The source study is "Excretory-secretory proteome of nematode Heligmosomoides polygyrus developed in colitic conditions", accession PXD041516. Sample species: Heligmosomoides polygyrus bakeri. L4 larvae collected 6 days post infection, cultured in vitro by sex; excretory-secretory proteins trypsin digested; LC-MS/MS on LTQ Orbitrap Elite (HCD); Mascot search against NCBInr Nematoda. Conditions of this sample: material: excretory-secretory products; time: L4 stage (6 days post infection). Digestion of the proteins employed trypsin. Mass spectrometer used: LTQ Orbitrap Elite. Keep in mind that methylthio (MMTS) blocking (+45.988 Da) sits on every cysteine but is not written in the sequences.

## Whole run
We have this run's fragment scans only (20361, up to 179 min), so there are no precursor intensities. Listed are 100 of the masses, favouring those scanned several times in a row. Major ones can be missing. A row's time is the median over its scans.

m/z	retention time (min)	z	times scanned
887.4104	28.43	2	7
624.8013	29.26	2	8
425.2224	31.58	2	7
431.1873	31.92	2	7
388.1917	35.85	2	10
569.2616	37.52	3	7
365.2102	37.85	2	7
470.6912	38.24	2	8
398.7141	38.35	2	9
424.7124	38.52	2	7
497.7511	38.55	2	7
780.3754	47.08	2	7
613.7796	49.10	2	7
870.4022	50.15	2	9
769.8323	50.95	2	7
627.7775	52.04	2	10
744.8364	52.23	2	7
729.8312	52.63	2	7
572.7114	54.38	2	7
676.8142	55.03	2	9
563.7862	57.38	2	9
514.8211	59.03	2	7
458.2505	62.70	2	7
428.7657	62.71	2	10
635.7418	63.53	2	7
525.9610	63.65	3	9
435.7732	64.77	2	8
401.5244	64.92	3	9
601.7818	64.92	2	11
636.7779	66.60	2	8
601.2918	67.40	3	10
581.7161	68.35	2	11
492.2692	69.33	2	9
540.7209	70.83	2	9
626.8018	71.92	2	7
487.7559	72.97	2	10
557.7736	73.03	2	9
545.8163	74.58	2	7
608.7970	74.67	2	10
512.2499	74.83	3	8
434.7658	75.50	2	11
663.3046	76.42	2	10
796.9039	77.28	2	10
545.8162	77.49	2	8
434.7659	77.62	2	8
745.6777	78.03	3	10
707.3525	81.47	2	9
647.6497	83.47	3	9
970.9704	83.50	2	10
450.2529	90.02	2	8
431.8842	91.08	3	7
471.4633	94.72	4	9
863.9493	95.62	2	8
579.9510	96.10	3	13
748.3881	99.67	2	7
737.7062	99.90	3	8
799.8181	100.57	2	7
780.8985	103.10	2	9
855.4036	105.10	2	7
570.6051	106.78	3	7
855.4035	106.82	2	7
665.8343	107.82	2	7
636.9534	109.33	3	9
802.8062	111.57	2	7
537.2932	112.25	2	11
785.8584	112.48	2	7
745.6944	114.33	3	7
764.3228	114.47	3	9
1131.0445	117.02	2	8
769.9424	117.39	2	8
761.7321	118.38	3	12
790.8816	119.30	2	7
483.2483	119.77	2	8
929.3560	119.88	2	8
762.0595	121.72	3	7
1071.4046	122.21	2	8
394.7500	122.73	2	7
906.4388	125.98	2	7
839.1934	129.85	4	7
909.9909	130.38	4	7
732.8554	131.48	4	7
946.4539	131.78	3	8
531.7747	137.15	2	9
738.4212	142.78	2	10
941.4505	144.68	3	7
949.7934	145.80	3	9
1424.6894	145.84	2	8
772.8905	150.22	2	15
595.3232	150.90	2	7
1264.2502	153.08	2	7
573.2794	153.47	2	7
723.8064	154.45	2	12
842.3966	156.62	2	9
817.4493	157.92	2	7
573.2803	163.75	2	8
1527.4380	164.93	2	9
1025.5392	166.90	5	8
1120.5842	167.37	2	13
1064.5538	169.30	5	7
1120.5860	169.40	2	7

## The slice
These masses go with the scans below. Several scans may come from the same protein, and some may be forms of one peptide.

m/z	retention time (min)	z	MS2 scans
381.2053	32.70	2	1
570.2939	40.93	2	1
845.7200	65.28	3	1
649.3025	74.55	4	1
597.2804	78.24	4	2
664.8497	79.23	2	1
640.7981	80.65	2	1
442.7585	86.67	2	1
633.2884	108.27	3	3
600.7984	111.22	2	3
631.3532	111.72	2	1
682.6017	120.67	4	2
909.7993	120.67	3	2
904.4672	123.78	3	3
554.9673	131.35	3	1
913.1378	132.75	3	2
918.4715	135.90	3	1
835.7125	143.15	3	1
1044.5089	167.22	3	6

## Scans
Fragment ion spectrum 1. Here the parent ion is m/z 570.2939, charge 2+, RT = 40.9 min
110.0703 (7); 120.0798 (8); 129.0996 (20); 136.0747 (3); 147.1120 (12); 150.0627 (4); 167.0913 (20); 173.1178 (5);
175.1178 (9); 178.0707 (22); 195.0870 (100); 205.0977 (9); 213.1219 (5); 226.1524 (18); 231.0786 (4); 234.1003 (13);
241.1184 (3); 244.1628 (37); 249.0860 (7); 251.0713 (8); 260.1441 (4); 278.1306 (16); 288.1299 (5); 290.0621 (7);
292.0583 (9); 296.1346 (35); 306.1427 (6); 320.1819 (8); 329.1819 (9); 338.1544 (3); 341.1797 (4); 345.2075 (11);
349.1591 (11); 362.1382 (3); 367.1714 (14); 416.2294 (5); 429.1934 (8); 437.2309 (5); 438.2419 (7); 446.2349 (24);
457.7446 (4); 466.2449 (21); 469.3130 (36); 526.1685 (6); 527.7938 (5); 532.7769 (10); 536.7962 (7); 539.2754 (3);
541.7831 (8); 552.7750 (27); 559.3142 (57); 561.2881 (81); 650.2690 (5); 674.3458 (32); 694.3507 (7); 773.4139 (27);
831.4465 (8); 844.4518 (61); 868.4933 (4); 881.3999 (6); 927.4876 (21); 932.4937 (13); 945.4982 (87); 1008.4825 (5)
Annotated peaks:
* 110.0703 = imm. H
* 167.0913 = a2
* 175.1178 = y1
* 195.0870 = b2
* 296.1346 = b3
* 349.1591 = b4-H2O
* 367.1714 = b4
* 438.2419 = a5
* 446.2349 = y4
* 466.2449 = b5
* 532.7769 = y10-H2O 2+
* 541.7831 = y10 2+
* 559.3142 = y5
* 561.2881 = parent-H2O 2+
* 674.3458 = y6
* 694.3507 = b7
* 773.4139 = y7
* 844.4518 = y8
* 927.4876 = y9-H2O
* 945.4982 = y9
Candidate peptides:
1. GHTAVDIPSSR (0.99)

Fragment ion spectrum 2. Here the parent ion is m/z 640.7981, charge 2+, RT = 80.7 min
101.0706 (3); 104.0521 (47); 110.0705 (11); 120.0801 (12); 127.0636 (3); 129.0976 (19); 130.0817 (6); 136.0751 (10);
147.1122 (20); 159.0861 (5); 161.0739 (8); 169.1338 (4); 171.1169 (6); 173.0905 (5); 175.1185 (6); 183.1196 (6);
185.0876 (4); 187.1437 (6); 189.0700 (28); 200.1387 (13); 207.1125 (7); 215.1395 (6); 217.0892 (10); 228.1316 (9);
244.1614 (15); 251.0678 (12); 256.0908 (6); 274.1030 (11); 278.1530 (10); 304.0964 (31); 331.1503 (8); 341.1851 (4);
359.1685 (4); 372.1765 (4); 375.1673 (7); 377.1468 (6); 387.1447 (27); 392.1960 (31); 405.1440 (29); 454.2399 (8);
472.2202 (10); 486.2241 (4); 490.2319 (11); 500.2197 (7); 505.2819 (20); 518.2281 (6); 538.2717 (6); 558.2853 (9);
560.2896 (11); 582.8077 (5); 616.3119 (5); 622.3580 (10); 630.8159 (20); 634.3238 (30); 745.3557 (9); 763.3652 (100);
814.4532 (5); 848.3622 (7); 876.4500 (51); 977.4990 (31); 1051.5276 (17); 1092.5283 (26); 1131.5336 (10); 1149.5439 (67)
Annotated peaks:
* 104.0521 = imm. M
* 147.1122 = y1
* 161.0739 = a2
* 187.1437 = internal TI-CO
* 189.0700 = b2
* 215.1395 = internal TI
* 256.0908 = internal GDT-H2O
* 274.1030 = internal GDT
* 278.1530 = y2
* 304.0964 = b3
* 372.1765 = internal IEE
* 375.1673 = y3-NH3
* 377.1468 = a4
* 392.1960 = y3
* 405.1440 = b4
* 490.2319 = a5
* 500.2197 = b5-H2O
* 505.2819 = y4
* 518.2281 = b5
* 616.3119 = y5-H2O
* 634.3238 = y5
* 745.3557 = y6-H2O
* 763.3652 = y6
* 876.4500 = y7
* 977.4990 = y8
* 1092.5283 = y9
* 1131.5336 = y10-H2O
* 1149.5439 = y10
Candidate peptides:
1. MGDTIEEINMK (0.99)

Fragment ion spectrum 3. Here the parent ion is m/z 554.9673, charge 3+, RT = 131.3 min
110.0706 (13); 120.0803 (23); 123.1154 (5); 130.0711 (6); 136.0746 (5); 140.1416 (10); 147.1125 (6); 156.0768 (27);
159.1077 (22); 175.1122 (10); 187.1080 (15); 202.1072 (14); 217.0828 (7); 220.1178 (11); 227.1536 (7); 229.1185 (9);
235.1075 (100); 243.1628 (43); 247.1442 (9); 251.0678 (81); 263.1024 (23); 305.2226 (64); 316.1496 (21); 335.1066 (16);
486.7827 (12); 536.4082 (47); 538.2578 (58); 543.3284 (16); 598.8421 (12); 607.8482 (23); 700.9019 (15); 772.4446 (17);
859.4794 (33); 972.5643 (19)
Annotated peaks:
* 110.0706 = imm. H
* 120.0803 = imm. F
* 156.0768 = y1
* 187.1080 = internal SV
* 229.1185 = internal VE
* 235.1075 = a2
* 263.1024 = b2
* 316.1496 = internal SVE
* 486.7827 = y9 2+
* 543.3284 = y10 2+
* 598.8421 = y11-H2O 2+
* 607.8482 = y11 2+
* 700.9019 = y13 2+
* 772.4446 = y7
* 859.4794 = y8
* 972.5643 = y9
Candidate peptides:
1. DFSVELLSGPHIVLH (0.99)

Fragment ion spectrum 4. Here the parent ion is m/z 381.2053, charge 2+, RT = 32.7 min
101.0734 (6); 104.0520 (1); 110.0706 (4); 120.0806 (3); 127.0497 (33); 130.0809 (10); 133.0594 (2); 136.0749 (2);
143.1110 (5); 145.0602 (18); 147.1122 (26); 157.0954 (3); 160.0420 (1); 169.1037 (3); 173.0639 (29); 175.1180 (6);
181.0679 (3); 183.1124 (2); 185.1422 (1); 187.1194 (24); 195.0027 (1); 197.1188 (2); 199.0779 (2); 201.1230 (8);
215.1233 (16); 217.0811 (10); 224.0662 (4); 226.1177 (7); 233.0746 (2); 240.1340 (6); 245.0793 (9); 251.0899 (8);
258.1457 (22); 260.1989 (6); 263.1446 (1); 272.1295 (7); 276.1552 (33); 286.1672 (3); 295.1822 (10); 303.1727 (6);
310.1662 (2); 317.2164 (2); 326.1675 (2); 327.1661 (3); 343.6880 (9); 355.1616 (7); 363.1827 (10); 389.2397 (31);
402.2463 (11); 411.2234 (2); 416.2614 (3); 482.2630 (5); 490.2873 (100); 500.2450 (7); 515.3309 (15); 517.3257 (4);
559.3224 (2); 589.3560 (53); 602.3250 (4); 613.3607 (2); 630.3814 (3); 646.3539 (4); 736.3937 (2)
Annotated peaks:
* 145.0602 = a2
* 147.1122 = y1
* 183.1124 = internal VT-H2O
* 201.1230 = internal VT
* 258.1457 = y2-H2O
* 276.1552 = y2
* 295.1822 = y5 2+
* 343.6880 = y6-H2O 2+
* 355.1616 = b4-H2O
* 389.2397 = y3
* 490.2873 = y4
* 589.3560 = y5
Candidate peptides:
1. GDVTIEK (0.98)

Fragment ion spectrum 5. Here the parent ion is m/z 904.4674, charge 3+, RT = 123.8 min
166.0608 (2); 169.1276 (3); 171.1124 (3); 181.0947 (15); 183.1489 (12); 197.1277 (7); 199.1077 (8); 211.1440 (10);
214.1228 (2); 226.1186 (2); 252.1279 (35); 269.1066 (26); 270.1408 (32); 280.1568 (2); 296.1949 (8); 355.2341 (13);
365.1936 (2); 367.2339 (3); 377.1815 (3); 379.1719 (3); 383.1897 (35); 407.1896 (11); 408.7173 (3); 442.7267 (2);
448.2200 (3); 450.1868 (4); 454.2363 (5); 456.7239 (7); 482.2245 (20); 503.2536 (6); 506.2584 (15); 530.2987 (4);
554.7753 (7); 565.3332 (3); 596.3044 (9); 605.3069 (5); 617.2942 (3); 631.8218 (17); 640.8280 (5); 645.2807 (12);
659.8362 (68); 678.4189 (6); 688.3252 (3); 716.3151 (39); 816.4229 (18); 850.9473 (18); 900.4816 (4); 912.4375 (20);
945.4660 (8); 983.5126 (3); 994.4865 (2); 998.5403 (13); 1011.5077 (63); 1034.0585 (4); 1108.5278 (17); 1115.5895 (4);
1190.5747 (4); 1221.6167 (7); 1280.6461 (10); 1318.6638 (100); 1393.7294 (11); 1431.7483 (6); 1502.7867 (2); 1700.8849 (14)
Annotated peaks:
* 171.1124 = internal PT-CO
* 183.1489 = internal IP-CO
* 197.1277 = internal PV
* 199.1077 = internal PT
* 211.1440 = internal IP
* 269.1066 = b2
* 296.1949 = internal PVV
* 367.2339 = internal APVV
* 377.1815 = internal NVY
* 407.1896 = b7 2+
* 408.7173 = y7 2+
* 448.2200 = internal NVYA
* 450.1868 = y4
* 456.7239 = b8 2+
* 503.2536 = internal PIYE
* 506.2584 = b9 2+
* 565.3332 = internal PVVPTA
* 596.3044 = b11-H2O 2+
* 605.3069 = b11 2+
* 631.8218 = b12-H2O 2+
* 640.8280 = b12 2+
* 645.2807 = b5
* 659.8362 = y11 2+
* 688.3252 = a6
* 716.3151 = b6
* 816.4229 = y7
* 850.9473 = y15 2+
* 900.4816 = y16 2+
* 912.4375 = b8
* 945.4660 = y8
* 983.5126 = a9
* 994.4865 = b9-NH3
* 998.5403 = y18 2+
* 1011.5077 = b9
* 1034.0585 = y19 2+
* 1108.5278 = y9
* 1115.5895 = y20 2+
* 1221.6167 = y10
* 1280.6461 = b12
* 1318.6638 = y11
* 1393.7294 = b13
* 1431.7483 = y12
* 1502.7867 = y13
* 1700.8849 = y15
Candidate peptides:
1. MHNVYAPVVPTAIPIYEPLRPGCK (0.99)

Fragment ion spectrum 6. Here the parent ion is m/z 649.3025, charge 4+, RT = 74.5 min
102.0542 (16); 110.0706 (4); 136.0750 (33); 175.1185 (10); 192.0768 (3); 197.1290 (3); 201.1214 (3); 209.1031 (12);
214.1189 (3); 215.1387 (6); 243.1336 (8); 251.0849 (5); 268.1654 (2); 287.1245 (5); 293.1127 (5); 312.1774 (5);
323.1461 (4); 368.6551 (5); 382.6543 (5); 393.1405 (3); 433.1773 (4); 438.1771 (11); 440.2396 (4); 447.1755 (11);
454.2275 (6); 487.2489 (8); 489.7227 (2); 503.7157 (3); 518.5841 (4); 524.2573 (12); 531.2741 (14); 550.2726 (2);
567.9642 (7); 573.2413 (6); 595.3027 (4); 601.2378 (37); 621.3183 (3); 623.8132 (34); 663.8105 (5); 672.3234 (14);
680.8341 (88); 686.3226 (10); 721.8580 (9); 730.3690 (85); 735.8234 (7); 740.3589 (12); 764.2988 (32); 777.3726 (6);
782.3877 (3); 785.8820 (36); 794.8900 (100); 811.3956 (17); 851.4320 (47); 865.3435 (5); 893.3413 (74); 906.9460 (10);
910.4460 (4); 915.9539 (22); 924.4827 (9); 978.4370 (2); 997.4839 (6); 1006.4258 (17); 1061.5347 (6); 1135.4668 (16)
Annotated peaks:
* 102.0542 = imm. E
* 110.0706 = imm. H
* 136.0750 = imm. Y
* 175.1185 = y1
* 209.1031 = b2
* 214.1189 = internal VN
* 215.1387 = internal EI-CO
* 243.1336 = internal EI
* 293.1127 = internal YE
* 312.1774 = y2
* 323.1461 = b3
* 382.6543 = b6 2+
* 393.1405 = internal NDY
* 438.1771 = b4
* 440.2396 = y3
* 447.1755 = b7 2+
* 454.2275 = y11 3+
* 487.2489 = y12 3+
* 503.7157 = b8 2+
* 531.2741 = y8 2+
* 573.2413 = a5
* 595.3027 = y9 2+
* 601.2378 = b5
* 623.8132 = y10 2+
* 672.3234 = y11-NH3 2+
* 680.8341 = y11 2+
* 721.8580 = y12-NH3 2+
* 730.3690 = y12 2+
* 740.3589 = y5
* 764.2988 = b6
* 785.8820 = y13-H2O 2+
* 794.8900 = y13 2+
* 811.3956 = y6
* 851.4320 = y14 2+
* 865.3435 = a7
* 893.3413 = b7
* 906.9460 = y15-H2O 2+
* 915.9539 = y15 2+
* 924.4827 = y7
* 978.4370 = a8
* 997.4839 = y16 2+
* 1006.4258 = b8
* 1061.5347 = y8
* 1135.4668 = b9
Candidate peptides:
1. AHNDYYEIEVNGQHLAHYQHR (0.99)

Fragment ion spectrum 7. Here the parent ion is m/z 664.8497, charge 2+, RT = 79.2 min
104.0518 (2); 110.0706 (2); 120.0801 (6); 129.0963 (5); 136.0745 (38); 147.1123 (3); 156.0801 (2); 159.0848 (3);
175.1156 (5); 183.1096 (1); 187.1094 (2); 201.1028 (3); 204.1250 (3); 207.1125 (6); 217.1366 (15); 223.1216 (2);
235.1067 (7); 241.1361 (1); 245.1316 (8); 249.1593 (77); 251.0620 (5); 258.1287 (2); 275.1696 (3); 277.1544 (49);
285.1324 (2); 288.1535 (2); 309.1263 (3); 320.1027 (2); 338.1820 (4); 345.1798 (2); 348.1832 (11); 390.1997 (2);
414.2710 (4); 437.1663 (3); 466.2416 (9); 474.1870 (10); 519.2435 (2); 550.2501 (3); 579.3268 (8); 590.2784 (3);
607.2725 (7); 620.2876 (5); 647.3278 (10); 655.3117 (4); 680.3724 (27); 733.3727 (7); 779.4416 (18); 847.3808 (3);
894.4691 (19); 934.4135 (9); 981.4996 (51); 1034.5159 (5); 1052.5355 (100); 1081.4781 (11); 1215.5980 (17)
Annotated peaks:
* 136.0745 = imm. Y
* 207.1125 = internal YA-CO
* 235.1067 = internal YA
* 249.1593 = a2
* 277.1544 = b2
* 338.1820 = y2
* 437.1663 = internal YASD
* 466.2416 = y3
* 550.2501 = b5
* 579.3268 = y4
* 680.3724 = y5
* 779.4416 = y6
* 894.4691 = y7
* 981.4996 = y8
* 1052.5355 = y9
* 1215.5980 = y10
Candidate peptides:
1. IYASDVTIQYR (0.90)

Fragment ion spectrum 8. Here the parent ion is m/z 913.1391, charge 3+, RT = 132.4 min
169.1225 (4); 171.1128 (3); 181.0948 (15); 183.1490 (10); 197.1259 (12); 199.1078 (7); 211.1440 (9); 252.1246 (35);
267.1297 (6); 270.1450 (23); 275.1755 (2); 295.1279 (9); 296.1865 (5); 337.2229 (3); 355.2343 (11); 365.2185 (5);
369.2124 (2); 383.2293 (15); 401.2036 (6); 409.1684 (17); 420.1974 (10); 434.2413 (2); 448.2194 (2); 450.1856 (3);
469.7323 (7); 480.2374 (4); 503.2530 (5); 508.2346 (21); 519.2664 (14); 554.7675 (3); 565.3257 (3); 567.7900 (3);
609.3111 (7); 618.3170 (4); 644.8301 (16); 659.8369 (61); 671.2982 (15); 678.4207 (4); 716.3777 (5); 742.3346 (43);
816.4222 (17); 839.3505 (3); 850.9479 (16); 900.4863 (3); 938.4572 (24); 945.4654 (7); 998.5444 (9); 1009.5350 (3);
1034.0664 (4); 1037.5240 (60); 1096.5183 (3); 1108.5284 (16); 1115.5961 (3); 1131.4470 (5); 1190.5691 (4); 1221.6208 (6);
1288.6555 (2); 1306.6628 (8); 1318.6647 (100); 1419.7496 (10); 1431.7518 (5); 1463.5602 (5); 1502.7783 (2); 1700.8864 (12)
Against scan 5, this peptide measures about 26.02 Da heavier. Shared peaks include that scan's y12, y13, y15, y15 2+, y16 2+, y18 2+, y19 2+ and y20 2+. Shifted by that mass, divided by the ion's charge: that scan's b5 to 671.2982, b6 to 742.3346, b7 2+ to 420.1974, b8 to 938.4572, b8 2+ to 469.7323.
Annotated peaks:
* 171.1128 = internal PT-CO
* 183.1490 = internal IP-CO
* 199.1078 = internal PT
* 211.1440 = internal IP
* 267.1297 = a2
* 270.1450 = internal PTA
* 369.2124 = internal VPTA
* 383.2293 = internal PTAI
* 409.1684 = b3
* 420.1974 = b7 2+
* 448.2194 = internal NVYA
* 450.1856 = y4
* 469.7323 = b8 2+
* 480.2374 = a4
* 503.2530 = internal PIYE
* 508.2346 = b4
* 519.2664 = b9 2+
* 554.7675 = y9 2+
* 567.7900 = b10 2+
* 609.3111 = b11-H2O 2+
* 618.3170 = b11 2+
* 644.8301 = b12-H2O 2+
* 659.8369 = y11 2+
* 671.2982 = b5
* 716.3777 = y12 2+
* 742.3346 = b6
* 816.4222 = y7
* 850.9479 = y15 2+
* 900.4863 = y16 2+
* 938.4572 = b8
* 945.4654 = y8
* 998.5444 = y18 2+
* 1009.5350 = a9
* 1034.0664 = y19 2+
* 1037.5240 = b9
* 1108.5284 = y9
* 1115.5961 = y20 2+
* 1221.6208 = y10
* 1288.6555 = b12-H2O
* 1306.6628 = b12
* 1318.6647 = y11
* 1419.7496 = b13
* 1431.7518 = y12
* 1502.7783 = y13
* 1700.8864 = y15
Candidate peptides:
1. (+26.02)-MHNVYAPVVPTAIPIYEPLRPGCK (0.75)

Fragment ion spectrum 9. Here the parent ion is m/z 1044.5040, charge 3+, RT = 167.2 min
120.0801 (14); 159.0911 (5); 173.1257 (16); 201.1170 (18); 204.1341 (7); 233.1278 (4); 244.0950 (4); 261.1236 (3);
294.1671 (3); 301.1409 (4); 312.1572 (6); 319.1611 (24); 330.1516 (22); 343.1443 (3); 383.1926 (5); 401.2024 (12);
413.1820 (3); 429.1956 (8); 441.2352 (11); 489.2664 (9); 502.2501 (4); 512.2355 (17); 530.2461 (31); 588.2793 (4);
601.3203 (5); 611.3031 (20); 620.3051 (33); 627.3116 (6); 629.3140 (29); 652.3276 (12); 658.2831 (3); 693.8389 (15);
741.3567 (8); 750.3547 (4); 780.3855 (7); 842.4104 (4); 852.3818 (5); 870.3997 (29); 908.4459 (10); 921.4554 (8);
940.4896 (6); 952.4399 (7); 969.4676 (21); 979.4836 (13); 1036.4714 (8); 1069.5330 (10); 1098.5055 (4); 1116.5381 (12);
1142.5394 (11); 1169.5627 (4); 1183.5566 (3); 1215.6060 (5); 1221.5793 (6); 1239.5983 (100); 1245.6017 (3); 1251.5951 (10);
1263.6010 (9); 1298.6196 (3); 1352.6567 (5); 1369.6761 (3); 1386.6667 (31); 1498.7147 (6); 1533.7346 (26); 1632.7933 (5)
Annotated peaks: -
Candidate peptides: no confident match

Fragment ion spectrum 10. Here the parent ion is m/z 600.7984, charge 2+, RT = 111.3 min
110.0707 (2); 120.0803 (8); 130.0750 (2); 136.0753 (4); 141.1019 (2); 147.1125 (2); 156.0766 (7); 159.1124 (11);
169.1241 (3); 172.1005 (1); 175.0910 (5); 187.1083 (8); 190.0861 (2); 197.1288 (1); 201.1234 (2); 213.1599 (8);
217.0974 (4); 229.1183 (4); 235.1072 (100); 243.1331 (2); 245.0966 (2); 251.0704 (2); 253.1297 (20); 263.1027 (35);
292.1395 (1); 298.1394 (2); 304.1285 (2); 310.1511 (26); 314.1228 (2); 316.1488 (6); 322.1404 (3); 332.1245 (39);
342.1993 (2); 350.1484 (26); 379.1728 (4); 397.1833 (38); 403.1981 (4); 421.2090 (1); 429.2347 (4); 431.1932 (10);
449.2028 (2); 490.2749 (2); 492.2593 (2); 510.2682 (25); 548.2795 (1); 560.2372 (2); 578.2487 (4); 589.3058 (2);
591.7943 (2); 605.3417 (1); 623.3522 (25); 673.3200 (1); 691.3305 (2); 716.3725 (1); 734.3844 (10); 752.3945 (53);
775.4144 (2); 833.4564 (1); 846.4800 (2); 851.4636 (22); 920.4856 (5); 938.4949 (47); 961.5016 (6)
Relative to scan 3, this peptide measures about 462.30 Da lighter. The peaks in common include scan 3's b2 and y1. Moved by the same mass: that scan's y7 to 310.1511 (y3 here), y8 to 397.1833 (y4 here), y9 to 510.2682 (y5 here).
Annotated peaks:
* 110.0707 = imm. H
* 120.0803 = imm. F
* 156.0766 = y1
* 159.1124 = internal SV-CO
* 187.1083 = internal SV
* 201.1234 = internal LS
* 229.1183 = internal VE
* 235.1072 = a2
* 243.1331 = internal EL
* 253.1297 = y2
* 263.1027 = b2
* 292.1395 = y3-H2O
* 298.1394 = internal SVE-H2O
* 310.1511 = y3
* 316.1488 = internal SVE
* 322.1404 = a3
* 332.1245 = b3-H2O
* 379.1728 = y4-H2O
* 397.1833 = y4
* 421.2090 = a4
* 429.2347 = internal SVEL
* 431.1932 = b4-H2O
* 449.2028 = b4
* 492.2593 = y5-H2O
* 510.2682 = y5
* 560.2372 = b5-H2O
* 578.2487 = b5
* 591.7943 = parent-H2O 2+
* 605.3417 = y6-H2O
* 623.3522 = y6
* 673.3200 = b6-H2O
* 691.3305 = b6
* 734.3844 = y7-H2O
* 752.3945 = y7
* 833.4564 = y8-H2O
* 851.4636 = y8
* 920.4856 = y9-H2O
* 938.4949 = y9
Candidate peptides:
1. DFSVELLSGPH (0.99)

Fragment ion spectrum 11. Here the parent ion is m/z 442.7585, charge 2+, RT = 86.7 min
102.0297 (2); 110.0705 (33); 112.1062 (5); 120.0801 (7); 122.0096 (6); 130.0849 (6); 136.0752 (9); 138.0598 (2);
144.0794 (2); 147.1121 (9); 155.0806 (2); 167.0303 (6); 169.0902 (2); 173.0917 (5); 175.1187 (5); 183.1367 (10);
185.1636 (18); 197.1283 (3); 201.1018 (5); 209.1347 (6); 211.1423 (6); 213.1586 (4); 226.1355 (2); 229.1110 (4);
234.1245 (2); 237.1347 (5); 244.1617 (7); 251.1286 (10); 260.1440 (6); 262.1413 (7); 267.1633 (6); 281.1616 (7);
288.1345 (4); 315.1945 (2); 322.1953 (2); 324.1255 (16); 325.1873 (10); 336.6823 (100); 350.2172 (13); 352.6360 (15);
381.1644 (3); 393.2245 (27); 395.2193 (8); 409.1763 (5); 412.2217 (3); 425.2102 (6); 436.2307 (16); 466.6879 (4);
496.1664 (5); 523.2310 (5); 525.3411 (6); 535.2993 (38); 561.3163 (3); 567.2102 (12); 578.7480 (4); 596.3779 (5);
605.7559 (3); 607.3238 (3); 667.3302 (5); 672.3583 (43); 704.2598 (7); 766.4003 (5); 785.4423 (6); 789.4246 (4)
Annotated peaks:
* 110.0705 = imm. H
* 120.0801 = imm. F
* 175.1187 = y1
* 185.1636 = a2
* 213.1586 = b2
* 237.1347 = internal HV
* 336.6823 = y5 2+
* 350.2172 = b3
* 393.2245 = y6 2+
* 436.2307 = y3
* 535.2993 = y4
* 672.3583 = y5
* 785.4423 = y6
Candidate peptides:
1. VLHVNFR (0.95)

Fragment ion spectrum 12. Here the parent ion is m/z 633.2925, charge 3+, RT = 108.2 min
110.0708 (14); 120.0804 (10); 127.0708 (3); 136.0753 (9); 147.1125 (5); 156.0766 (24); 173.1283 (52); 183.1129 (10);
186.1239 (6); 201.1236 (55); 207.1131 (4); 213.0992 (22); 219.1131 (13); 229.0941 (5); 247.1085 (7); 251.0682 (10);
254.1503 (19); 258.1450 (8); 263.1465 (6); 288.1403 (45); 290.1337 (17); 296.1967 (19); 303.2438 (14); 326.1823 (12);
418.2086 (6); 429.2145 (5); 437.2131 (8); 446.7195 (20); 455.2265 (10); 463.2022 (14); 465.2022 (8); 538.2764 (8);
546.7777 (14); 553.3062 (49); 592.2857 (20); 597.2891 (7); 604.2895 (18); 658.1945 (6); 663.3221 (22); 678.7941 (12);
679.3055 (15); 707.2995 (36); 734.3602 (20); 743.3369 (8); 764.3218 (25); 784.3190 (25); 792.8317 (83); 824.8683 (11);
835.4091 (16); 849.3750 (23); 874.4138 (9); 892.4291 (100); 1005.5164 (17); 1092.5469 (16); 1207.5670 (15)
Annotated peaks:
* 110.0708 = imm. H
* 156.0766 = y1
* 173.1283 = a2
* 183.1129 = b2-H2O
* 201.1236 = b2
* 213.0992 = y2
* 219.1131 = y4-H2O 2+
* 229.0941 = internal GNG
* 258.1450 = internal SLG
* 296.1967 = b3-H2O
* 326.1823 = y3
* 418.2086 = y8 2+
* 437.2131 = y4-H2O
* 446.7195 = y9 2+
* 455.2265 = y4
* 546.7777 = y11 2+
* 592.2857 = y5
* 604.2895 = y12 2+
* 663.3221 = y6
* 678.7941 = y13 2+
* 707.2995 = y14 2+
* 734.3602 = y7
* 764.3218 = y15 2+
* 784.3190 = y16-NH3 2+
* 792.8317 = y16 2+
* 835.4091 = y8
* 849.3750 = y17 2+
* 874.4138 = y9-H2O
* 892.4291 = y9
* 1005.5164 = y10
* 1092.5469 = y11
* 1207.5670 = y12
Candidate peptides:
1. LSLGNGCDSIGTAAHELGH (0.90)

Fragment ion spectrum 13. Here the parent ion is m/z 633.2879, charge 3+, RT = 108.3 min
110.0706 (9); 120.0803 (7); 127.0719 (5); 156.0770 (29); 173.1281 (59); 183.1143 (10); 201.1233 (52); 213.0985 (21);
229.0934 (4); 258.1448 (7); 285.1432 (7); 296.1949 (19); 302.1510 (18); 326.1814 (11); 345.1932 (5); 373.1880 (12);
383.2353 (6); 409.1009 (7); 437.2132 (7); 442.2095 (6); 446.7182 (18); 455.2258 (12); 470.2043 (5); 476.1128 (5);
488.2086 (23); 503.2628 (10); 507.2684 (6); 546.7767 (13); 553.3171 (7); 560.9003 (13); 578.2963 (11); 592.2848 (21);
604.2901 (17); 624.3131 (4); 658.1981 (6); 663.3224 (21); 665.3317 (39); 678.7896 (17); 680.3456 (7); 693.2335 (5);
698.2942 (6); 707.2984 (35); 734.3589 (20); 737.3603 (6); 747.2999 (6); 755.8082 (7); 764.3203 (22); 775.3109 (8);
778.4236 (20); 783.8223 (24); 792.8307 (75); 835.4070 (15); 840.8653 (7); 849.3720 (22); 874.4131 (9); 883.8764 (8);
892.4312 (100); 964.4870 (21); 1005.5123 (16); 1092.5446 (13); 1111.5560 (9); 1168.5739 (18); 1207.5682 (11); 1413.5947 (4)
The same precursor as scan 12 and at about the same time. Recurring here: scan 12's y11 2+, y12, y12 2+, y13 2+, y14 2+, y15 2+, y16 2+ and y17 2+.
Annotated peaks:
* 110.0706 = imm. H
* 156.0770 = y1
* 173.1281 = a2
* 183.1143 = b2-H2O
* 201.1233 = b2
* 213.0985 = y2
* 229.0934 = internal GNG
* 258.1448 = internal SLG
* 296.1949 = b3-H2O
* 326.1814 = y3
* 437.2132 = y4-H2O
* 446.7182 = y9 2+
* 455.2258 = y4
* 503.2628 = y10 2+
* 546.7767 = y11 2+
* 592.2848 = y5
* 604.2901 = y12 2+
* 663.3224 = y6
* 678.7896 = y13 2+
* 698.2942 = y14-H2O 2+
* 707.2984 = y14 2+
* 734.3589 = y7
* 755.8082 = y15-NH3 2+
* 764.3203 = y15 2+
* 783.8223 = y16-H2O 2+
* 792.8307 = y16 2+
* 835.4070 = y8
* 840.8653 = y17-NH3 2+
* 849.3720 = y17 2+
* 874.4131 = y9-H2O
* 883.8764 = y18-H2O 2+
* 892.4312 = y9
* 1005.5123 = y10
* 1092.5446 = y11
* 1207.5682 = y12
* 1413.5947 = y14
Candidate peptides:
1. LSLGNGCDSIGTAAHELGH (0.99)

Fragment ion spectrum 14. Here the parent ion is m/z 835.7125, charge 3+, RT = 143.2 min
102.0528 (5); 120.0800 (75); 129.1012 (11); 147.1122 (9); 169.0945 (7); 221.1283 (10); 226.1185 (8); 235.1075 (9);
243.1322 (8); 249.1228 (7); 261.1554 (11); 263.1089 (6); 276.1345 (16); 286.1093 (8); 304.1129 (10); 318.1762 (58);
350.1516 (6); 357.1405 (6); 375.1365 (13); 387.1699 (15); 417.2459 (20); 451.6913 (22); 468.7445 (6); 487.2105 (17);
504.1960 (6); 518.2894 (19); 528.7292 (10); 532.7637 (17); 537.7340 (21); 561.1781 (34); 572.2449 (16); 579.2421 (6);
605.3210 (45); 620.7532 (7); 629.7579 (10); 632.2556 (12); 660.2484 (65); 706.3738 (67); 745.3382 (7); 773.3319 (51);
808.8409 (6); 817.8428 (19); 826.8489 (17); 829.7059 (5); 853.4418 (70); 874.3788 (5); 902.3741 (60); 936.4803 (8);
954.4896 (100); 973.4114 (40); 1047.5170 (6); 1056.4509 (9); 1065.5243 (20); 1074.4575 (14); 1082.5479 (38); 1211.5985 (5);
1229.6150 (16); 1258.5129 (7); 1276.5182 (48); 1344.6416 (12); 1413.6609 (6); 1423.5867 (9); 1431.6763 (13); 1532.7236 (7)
Annotated peaks:
* 120.0800 = imm. F
* 129.1012 = y1-H2O
* 147.1122 = y1
* 169.0945 = b2
* 221.1283 = internal TF-CO
* 226.1185 = b3
* 243.1322 = internal LE
* 249.1228 = internal TF
* 261.1554 = y2
* 276.1345 = internal FQ
* 304.1129 = internal TSD
* 318.1762 = y3
* 417.2459 = y4
* 468.7445 = y9-H2O 2+
* 518.2894 = y5
* 561.1781 = b6
* 605.3210 = y6
* 632.2556 = a7
* 660.2484 = b7
* 706.3738 = y7
* 745.3382 = a8
* 773.3319 = b8
* 829.7059 = parent-H2O 3+
* 853.4418 = y8
* 874.3788 = a9
* 902.3741 = b9
* 936.4803 = y9-H2O
* 954.4896 = y9
* 973.4114 = b10
* 1056.4509 = b11-H2O
* 1065.5243 = y10-NH3
* 1074.4575 = b11
* 1082.5479 = y10
* 1211.5985 = y11-H2O
* 1229.6150 = y11
* 1258.5129 = b13-H2O
* 1276.5182 = b13
* 1344.6416 = y12
* 1413.6609 = y13-H2O
* 1423.5867 = b14
* 1431.6763 = y13
* 1532.7236 = y14
Candidate peptides:
1. PAGCGEVLEATSDFQTFTSTVGNK (0.99)

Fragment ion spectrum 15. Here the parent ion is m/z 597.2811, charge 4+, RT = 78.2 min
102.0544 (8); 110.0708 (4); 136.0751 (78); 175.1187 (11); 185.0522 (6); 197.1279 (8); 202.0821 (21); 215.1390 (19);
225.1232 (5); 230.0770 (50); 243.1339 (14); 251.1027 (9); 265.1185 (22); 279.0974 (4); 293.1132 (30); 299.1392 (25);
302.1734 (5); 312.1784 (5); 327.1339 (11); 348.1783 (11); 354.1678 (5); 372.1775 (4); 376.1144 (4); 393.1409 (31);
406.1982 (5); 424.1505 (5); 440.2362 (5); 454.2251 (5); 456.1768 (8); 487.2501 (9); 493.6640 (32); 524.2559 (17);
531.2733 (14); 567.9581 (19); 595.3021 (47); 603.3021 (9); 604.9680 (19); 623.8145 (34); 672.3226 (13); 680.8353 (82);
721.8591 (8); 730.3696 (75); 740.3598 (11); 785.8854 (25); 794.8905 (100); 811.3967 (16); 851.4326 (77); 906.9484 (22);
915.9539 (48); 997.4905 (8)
Against scan 6, the neutral mass is about 208.09 Da lighter. Recurring here: that scan's y11 2+, y11 3+, y12 2+, y12 3+, y13 2+, y14 2+, y15 2+ and y16 2+.
Annotated peaks:
* 102.0544 = imm. E
* 110.0708 = imm. H
* 136.0751 = imm. Y
* 175.1187 = y1
* 202.0821 = a2
* 215.1390 = internal EI-CO
* 225.1232 = internal EI-H2O
* 230.0770 = b2
* 243.1339 = internal EI
* 251.1027 = internal DY-CO
* 265.1185 = internal YE-CO
* 279.0974 = internal DY
* 293.1132 = internal YE
* 299.1392 = internal YY-CO
* 312.1784 = y2
* 327.1339 = internal YY
* 354.1678 = internal EIE-H2O
* 372.1775 = internal EIE
* 376.1144 = b3-NH3
* 393.1409 = b3
* 406.1982 = y6 2+
* 440.2362 = y3
* 454.2251 = y11 3+
* 456.1768 = internal YYE
* 487.2501 = y12 3+
* 531.2733 = y8 2+
* 567.9581 = y14 3+
* 595.3021 = y9 2+
* 603.3021 = y4
* 623.8145 = y10 2+
* 672.3226 = y11-NH3 2+
* 680.8353 = y11 2+
* 721.8591 = y12-NH3 2+
* 730.3696 = y12 2+
* 740.3598 = y5
* 785.8854 = y13-H2O 2+
* 794.8905 = y13 2+
* 811.3967 = y6
* 851.4326 = y14 2+
* 906.9484 = y15-H2O 2+
* 915.9539 = y15 2+
* 997.4905 = y16 2+
Candidate peptides:
1. NDYYEIEVNGQHLAHYQHR (0.99)

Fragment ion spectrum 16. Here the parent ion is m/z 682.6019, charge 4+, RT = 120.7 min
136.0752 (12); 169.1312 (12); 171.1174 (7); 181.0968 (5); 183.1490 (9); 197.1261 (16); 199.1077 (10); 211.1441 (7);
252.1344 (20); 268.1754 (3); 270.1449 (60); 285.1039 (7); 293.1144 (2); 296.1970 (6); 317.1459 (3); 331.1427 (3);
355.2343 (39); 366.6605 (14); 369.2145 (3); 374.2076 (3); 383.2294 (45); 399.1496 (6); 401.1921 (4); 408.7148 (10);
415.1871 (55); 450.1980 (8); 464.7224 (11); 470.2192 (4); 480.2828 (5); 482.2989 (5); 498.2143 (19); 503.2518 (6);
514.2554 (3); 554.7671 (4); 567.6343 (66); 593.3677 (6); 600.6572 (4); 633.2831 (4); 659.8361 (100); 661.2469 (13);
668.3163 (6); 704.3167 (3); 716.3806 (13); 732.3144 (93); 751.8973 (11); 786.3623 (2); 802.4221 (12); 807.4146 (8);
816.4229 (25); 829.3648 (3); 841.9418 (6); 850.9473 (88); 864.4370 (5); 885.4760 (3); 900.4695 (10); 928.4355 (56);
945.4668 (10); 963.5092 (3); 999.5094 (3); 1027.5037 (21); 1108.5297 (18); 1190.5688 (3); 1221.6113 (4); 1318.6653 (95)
Compared with scan 5, this peptide measures about 16.00 Da heavier. Recurring here: scan 5's y7, y7 2+, y8, y9, y10, y11, y11 2+ and y15 2+. Moved by the same mass, divided by the ion's charge: that scan's b2 to 285.1039, b6 to 732.3144, b7 2+ to 415.1871, b8 to 928.4355, b8 2+ to 464.7224.
Annotated peaks:
* 136.0752 = imm. Y
* 181.0968 = internal PT-H2O
* 183.1490 = internal IP-CO
* 199.1077 = internal PT
* 211.1441 = internal IP
* 252.1344 = internal PTA-H2O
* 270.1449 = internal PTA
* 285.1039 = b2
* 293.1144 = internal YE
* 296.1970 = internal PVV
* 331.1427 = b5 2+
* 366.6605 = b6 2+
* 369.2145 = internal VPTA
* 374.2076 = internal PIY
* 383.2294 = internal PTAI
* 399.1496 = b3
* 408.7148 = y7 2+
* 415.1871 = b7 2+
* 464.7224 = b8 2+
* 470.2192 = a4
* 480.2828 = internal PTAIP
* 498.2143 = b4
* 503.2518 = internal PIYE
* 514.2554 = b9 2+
* 554.7671 = y9 2+
* 567.6343 = y15 3+
* 593.3677 = internal PTAIPI
* 600.6572 = y16 3+
* 659.8361 = y11 2+
* 668.3163 = b6-CH4SO
* 704.3167 = a6
* 716.3806 = y12 2+
* 732.3144 = b6
* 751.8973 = y13 2+
* 802.4221 = y14 2+
* 816.4229 = y7
* 829.3648 = b7
* 841.9418 = y15-H2O 2+
* 850.9473 = y15 2+
* 864.4370 = b8-CH4SO
* 928.4355 = b8
* 945.4668 = y8
* 963.5092 = b9-CH4SO
* 999.5094 = a9
* 1027.5037 = b9
* 1108.5297 = y9
* 1221.6113 = y10
* 1318.6653 = y11
Candidate peptides:
1. M(+15.99)HNVYAPVVPTAIPIYEPLRPGCK (0.99)

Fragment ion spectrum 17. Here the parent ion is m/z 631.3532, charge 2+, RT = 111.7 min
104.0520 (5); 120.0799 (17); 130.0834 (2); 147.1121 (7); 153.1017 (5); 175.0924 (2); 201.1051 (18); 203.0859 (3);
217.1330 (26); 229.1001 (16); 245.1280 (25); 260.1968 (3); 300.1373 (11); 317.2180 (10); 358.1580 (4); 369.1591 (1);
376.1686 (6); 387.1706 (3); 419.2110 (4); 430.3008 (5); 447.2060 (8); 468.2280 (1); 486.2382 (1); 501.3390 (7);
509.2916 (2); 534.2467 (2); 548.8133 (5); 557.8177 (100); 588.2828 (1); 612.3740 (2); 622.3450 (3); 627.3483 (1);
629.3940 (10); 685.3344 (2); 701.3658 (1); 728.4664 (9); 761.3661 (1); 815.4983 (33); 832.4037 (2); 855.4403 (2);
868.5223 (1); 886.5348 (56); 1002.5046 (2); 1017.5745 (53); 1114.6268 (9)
Annotated peaks:
* 104.0520 = imm. M
* 120.0799 = imm. F
* 147.1121 = y1
* 201.1051 = internal PM-CO
* 203.0859 = internal MA
* 217.1330 = a2
* 229.1001 = internal PM
* 245.1280 = b2
* 260.1968 = y2
* 300.1373 = internal PMA
* 317.2180 = y3
* 358.1580 = b3-H2O
* 376.1686 = b3
* 387.1706 = internal PMAS
* 419.2110 = a4
* 430.3008 = y4
* 447.2060 = b4
* 486.2382 = internal PMASV
* 501.3390 = y5
* 509.2916 = y10 2+
* 548.8133 = y11-H2O 2+
* 557.8177 = y11 2+
* 612.3740 = y6-NH3
* 622.3450 = parent-H2O 2+
* 629.3940 = y6
* 728.4664 = y7
* 761.3661 = b7
* 815.4983 = y8
* 832.4037 = b8
* 868.5223 = y9-H2O
* 886.5348 = y9
* 1002.5046 = b10
* 1017.5745 = y10
* 1114.6268 = y11
Candidate peptides:
1. FPMASVQALGLK (0.99)

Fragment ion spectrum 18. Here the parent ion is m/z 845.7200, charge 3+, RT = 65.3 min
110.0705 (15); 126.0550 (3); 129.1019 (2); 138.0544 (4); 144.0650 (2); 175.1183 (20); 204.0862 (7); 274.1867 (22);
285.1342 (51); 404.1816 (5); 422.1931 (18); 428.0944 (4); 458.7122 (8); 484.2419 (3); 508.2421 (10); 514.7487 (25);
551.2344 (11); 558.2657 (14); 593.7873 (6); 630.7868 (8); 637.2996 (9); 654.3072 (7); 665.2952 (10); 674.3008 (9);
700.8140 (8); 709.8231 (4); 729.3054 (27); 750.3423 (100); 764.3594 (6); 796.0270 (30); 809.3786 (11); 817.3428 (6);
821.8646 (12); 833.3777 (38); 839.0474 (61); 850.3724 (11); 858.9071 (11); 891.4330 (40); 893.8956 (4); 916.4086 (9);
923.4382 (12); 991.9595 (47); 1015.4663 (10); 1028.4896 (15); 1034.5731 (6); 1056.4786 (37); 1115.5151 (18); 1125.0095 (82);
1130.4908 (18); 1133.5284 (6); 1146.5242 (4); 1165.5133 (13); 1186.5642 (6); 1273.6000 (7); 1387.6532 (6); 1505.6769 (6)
Annotated peaks:
* 110.0705 = imm. H
* 175.1183 = y1
* 274.1867 = y2
* 285.1342 = b2
* 404.1816 = b3-H2O
* 422.1931 = b3
* 458.7122 = b7 2+
* 508.2421 = b8 2+
* 514.7487 = y9 2+
* 551.2344 = b4
* 558.2657 = y10 2+
* 593.7873 = y11 2+
* 630.7868 = b10 2+
* 637.2996 = y12 2+
* 665.2952 = b11-H2O 2+
* 674.3008 = b11 2+
* 700.8140 = b12-H2O 2+
* 709.8231 = b12 2+
* 750.3423 = y20 3+
* 796.0270 = y21 3+
* 809.3786 = y15 2+
* 817.3428 = b6
* 821.8646 = b14 2+
* 839.0474 = parent-H2O 3+
* 850.3724 = b15 2+
* 858.9071 = y16 2+
* 891.4330 = y8
* 893.8956 = b16 2+
* 916.4086 = b7
* 923.4382 = y17 2+
* 991.9595 = y18 2+
* 1015.4663 = b8
* 1028.4896 = y9
* 1056.4786 = y19 2+
* 1115.5151 = y10
* 1125.0095 = y20 2+
* 1130.4908 = b20 2+
* 1146.5242 = b9
* 1186.5642 = y11
* 1273.6000 = y12
* 1387.6532 = y13
* 1505.6769 = b13
Candidate peptides:
1. FHHEHEVVMNSASHGSWGTEVR picked at isotope +2 (0.99)

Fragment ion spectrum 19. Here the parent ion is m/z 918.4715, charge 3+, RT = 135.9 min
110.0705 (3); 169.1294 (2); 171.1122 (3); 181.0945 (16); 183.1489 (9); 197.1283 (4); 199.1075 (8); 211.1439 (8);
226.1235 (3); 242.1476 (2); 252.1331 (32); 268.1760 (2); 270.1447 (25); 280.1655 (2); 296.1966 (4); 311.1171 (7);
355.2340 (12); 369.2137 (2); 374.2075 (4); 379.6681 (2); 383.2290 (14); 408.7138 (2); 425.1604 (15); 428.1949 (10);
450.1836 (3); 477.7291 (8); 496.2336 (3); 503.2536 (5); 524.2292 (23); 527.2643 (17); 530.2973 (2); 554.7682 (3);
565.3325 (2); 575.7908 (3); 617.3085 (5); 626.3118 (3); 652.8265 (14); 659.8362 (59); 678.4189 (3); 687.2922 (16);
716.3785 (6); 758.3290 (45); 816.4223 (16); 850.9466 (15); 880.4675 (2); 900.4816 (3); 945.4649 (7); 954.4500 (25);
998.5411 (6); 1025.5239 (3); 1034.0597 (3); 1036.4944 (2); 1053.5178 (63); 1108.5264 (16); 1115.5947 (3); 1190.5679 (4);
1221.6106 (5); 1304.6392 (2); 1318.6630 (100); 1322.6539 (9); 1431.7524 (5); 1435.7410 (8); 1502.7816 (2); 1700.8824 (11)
Relative to scan 5, this peptide measures about 42.01 Da heavier. Recurring here: that scan's y12, y13, y15, y15 2+, y16 2+, y18 2+, y19 2+ and y20 2+. Shifted by that mass, divided by the ion's charge: that scan's b2 to 311.1171, b5 to 687.2922, b6 to 758.3290, b7 2+ to 428.1949, b8 to 954.4500.
Annotated peaks:
* 110.0705 = imm. H
* 171.1122 = internal PT-CO
* 183.1489 = internal IP-CO
* 197.1283 = internal PV
* 199.1075 = internal PT
* 211.1439 = internal IP
* 252.1331 = internal PTA-H2O
* 270.1447 = internal PTA
* 296.1966 = internal PVV
* 311.1171 = b2
* 369.2137 = internal VPTA
* 374.2075 = internal PIY
* 379.6681 = b6 2+
* 383.2290 = internal PTAI
* 408.7138 = y7 2+
* 425.1604 = b3
* 428.1949 = b7 2+
* 450.1836 = y4
* 477.7291 = b8 2+
* 496.2336 = a4
* 503.2536 = internal PIYE
* 524.2292 = b4
* 527.2643 = b9 2+
* 554.7682 = y9 2+
* 565.3325 = internal PVVPTA
* 575.7908 = b10 2+
* 617.3085 = b11-H2O 2+
* 626.3118 = b11 2+
* 652.8265 = b12-H2O 2+
* 659.8362 = y11 2+
* 687.2922 = b5
* 716.3785 = y12 2+
* 758.3290 = b6
* 816.4223 = y7
* 850.9466 = y15 2+
* 900.4816 = y16 2+
* 945.4649 = y8
* 954.4500 = b8
* 998.5411 = y18 2+
* 1025.5239 = a9
* 1034.0597 = y19 2+
* 1036.4944 = b9-NH3
* 1053.5178 = b9
* 1108.5264 = y9
* 1115.5947 = y20 2+
* 1221.6106 = y10
* 1304.6392 = b12-H2O
* 1318.6630 = y11
* 1322.6539 = b12
* 1431.7524 = y12
* 1435.7410 = b13
* 1502.7816 = y13
* 1700.8824 = y15
Candidate peptides:
1. (+42.01)-MHNVYAPVVPTAIPIYEPLRPGCK (0.99)

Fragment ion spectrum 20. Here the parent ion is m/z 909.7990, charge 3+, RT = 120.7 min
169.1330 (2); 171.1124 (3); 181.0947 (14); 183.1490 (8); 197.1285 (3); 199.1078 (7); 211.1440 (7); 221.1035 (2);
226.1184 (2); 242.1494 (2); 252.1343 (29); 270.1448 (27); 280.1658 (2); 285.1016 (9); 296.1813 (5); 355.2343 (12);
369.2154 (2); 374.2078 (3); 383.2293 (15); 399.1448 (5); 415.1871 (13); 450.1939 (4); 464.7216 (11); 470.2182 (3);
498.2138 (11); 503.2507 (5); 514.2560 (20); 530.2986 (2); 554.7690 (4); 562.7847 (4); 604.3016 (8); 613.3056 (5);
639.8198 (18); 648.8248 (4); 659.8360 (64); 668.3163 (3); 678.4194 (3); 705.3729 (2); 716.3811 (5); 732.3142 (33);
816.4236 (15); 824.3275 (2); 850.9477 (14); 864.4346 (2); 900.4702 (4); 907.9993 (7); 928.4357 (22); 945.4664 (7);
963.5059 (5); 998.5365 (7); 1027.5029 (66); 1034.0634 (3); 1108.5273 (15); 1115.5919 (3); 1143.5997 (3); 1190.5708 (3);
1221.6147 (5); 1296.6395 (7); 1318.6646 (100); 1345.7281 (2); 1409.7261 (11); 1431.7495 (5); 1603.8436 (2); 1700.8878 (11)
The same neutral mass as scan 16, at another charge and at about the same time. The peaks in common include that scan's y8, y9, y9 2+, y10, y11, y11 2+, y12 2+ and y15 2+.
Annotated peaks:
* 169.1330 = internal PV-CO
* 171.1124 = internal PT-CO
* 183.1490 = internal IP-CO
* 197.1285 = internal PV
* 199.1078 = internal PT
* 211.1440 = internal IP
* 221.1035 = b2-CH4SO
* 252.1343 = internal PTA-H2O
* 270.1448 = internal PTA
* 285.1016 = b2
* 369.2154 = internal VPTA
* 374.2078 = internal PIY
* 383.2293 = internal PTAI
* 399.1448 = b3
* 415.1871 = b7 2+
* 464.7216 = b8 2+
* 470.2182 = a4
* 498.2138 = b4
* 503.2507 = internal PIYE
* 514.2560 = b9 2+
* 554.7690 = y9 2+
* 562.7847 = b10 2+
* 604.3016 = b11-H2O 2+
* 613.3056 = b11 2+
* 639.8198 = b12-H2O 2+
* 648.8248 = b12 2+
* 659.8360 = y11 2+
* 668.3163 = b6-CH4SO
* 705.3729 = b13 2+
* 716.3811 = y12 2+
* 732.3142 = b6
* 816.4236 = y7
* 850.9477 = y15 2+
* 864.4346 = b8-CH4SO
* 928.4357 = b8
* 945.4664 = y8
* 963.5059 = b9-CH4SO
* 998.5365 = y18 2+
* 1027.5029 = b9
* 1034.0634 = y19 2+
* 1108.5273 = y9
* 1115.5919 = y20 2+
* 1221.6147 = y10
* 1296.6395 = b12
* 1318.6646 = y11
* 1345.7281 = b13-CH4SO
* 1409.7261 = b13
* 1431.7495 = y12
* 1603.8436 = y14
* 1700.8878 = y15
Candidate peptides:
1. M(+15.99)HNVYAPVVPTAIPIYEPLRPGCK (0.99)

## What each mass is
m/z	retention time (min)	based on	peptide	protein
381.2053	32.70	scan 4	GDVTIEK	Galectin (A0A183FUQ2)
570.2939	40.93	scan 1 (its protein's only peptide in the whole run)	GHTAVDIPSSR	PRKCSH-like domain-containing protein (A0A183GNT4) (rests on one peptide)
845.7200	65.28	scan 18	FHHEHEVVMNSASHGSWGTEVR picked at isotope +2	Galectin (A0A183FUQ2)
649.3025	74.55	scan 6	AHNDYYEIEVNGQHLAHYQHR	Galectin (A0A183FUQ2)
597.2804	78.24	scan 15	NDYYEIEVNGQHLAHYQHR	Galectin (A0A183FUQ2)
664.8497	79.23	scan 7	IYASDVTIQYR	Zinc metalloproteinase (A0A183FJU9)
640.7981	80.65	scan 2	MGDTIEEINMK	Zinc metalloproteinase (A0A183FJU9)
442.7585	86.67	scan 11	VLHVNFR	Galectin (A0A183FUQ2)
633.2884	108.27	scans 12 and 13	LSLGNGCDSIGTAAHELGH	Zinc metalloproteinase (A0A183FJU9)
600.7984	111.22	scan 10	DFSVELLSGPH	Galectin (A0A183FUQ2)
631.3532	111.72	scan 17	FPMASVQALGLK	Galectin (A0A183FUQ2)
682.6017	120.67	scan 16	M(+15.99)HNVYAPVVPTAIPIYEPLRPGCK	Galectin (A0A183FUQ2)
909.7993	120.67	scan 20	M(+15.99)HNVYAPVVPTAIPIYEPLRPGCK	Galectin (A0A183FUQ2)
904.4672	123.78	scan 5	MHNVYAPVVPTAIPIYEPLRPGCK	Galectin (A0A183FUQ2)
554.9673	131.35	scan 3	DFSVELLSGPHIVLH	Galectin (A0A183FUQ2)
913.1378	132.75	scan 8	(+26.02)-MHNVYAPVVPTAIPIYEPLRPGCK (uncertain)	Galectin (A0A183FUQ2), if the peptide is right
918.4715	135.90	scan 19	(+42.01)-MHNVYAPVVPTAIPIYEPLRPGCK	Galectin (A0A183FUQ2)
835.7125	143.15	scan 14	PAGCGEVLEATSDFQTFTSTVGNK	Zinc metalloproteinase (A0A183FJU9)
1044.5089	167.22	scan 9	unknown	-

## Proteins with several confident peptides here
- Scans 2, 7, 12, 13 and 14: 4 peptides of Zinc metalloproteinase (HPBE_LOCUS7336, A0A183FJU9). These scans cover residues 92-102, 217-235, 367-390 and 477-487 of its 489 residues.
- Scans 3, 4, 5, 6, 10, 11, 15, 16, 17, 18, 19 and 20: 9 peptides of Galectin (HPBE_LOCUS11953, A0A183FUQ2). These scans cover residues 1-24, 38-78 and 95-134 of its 151 residues. Scan 8 may belong here too.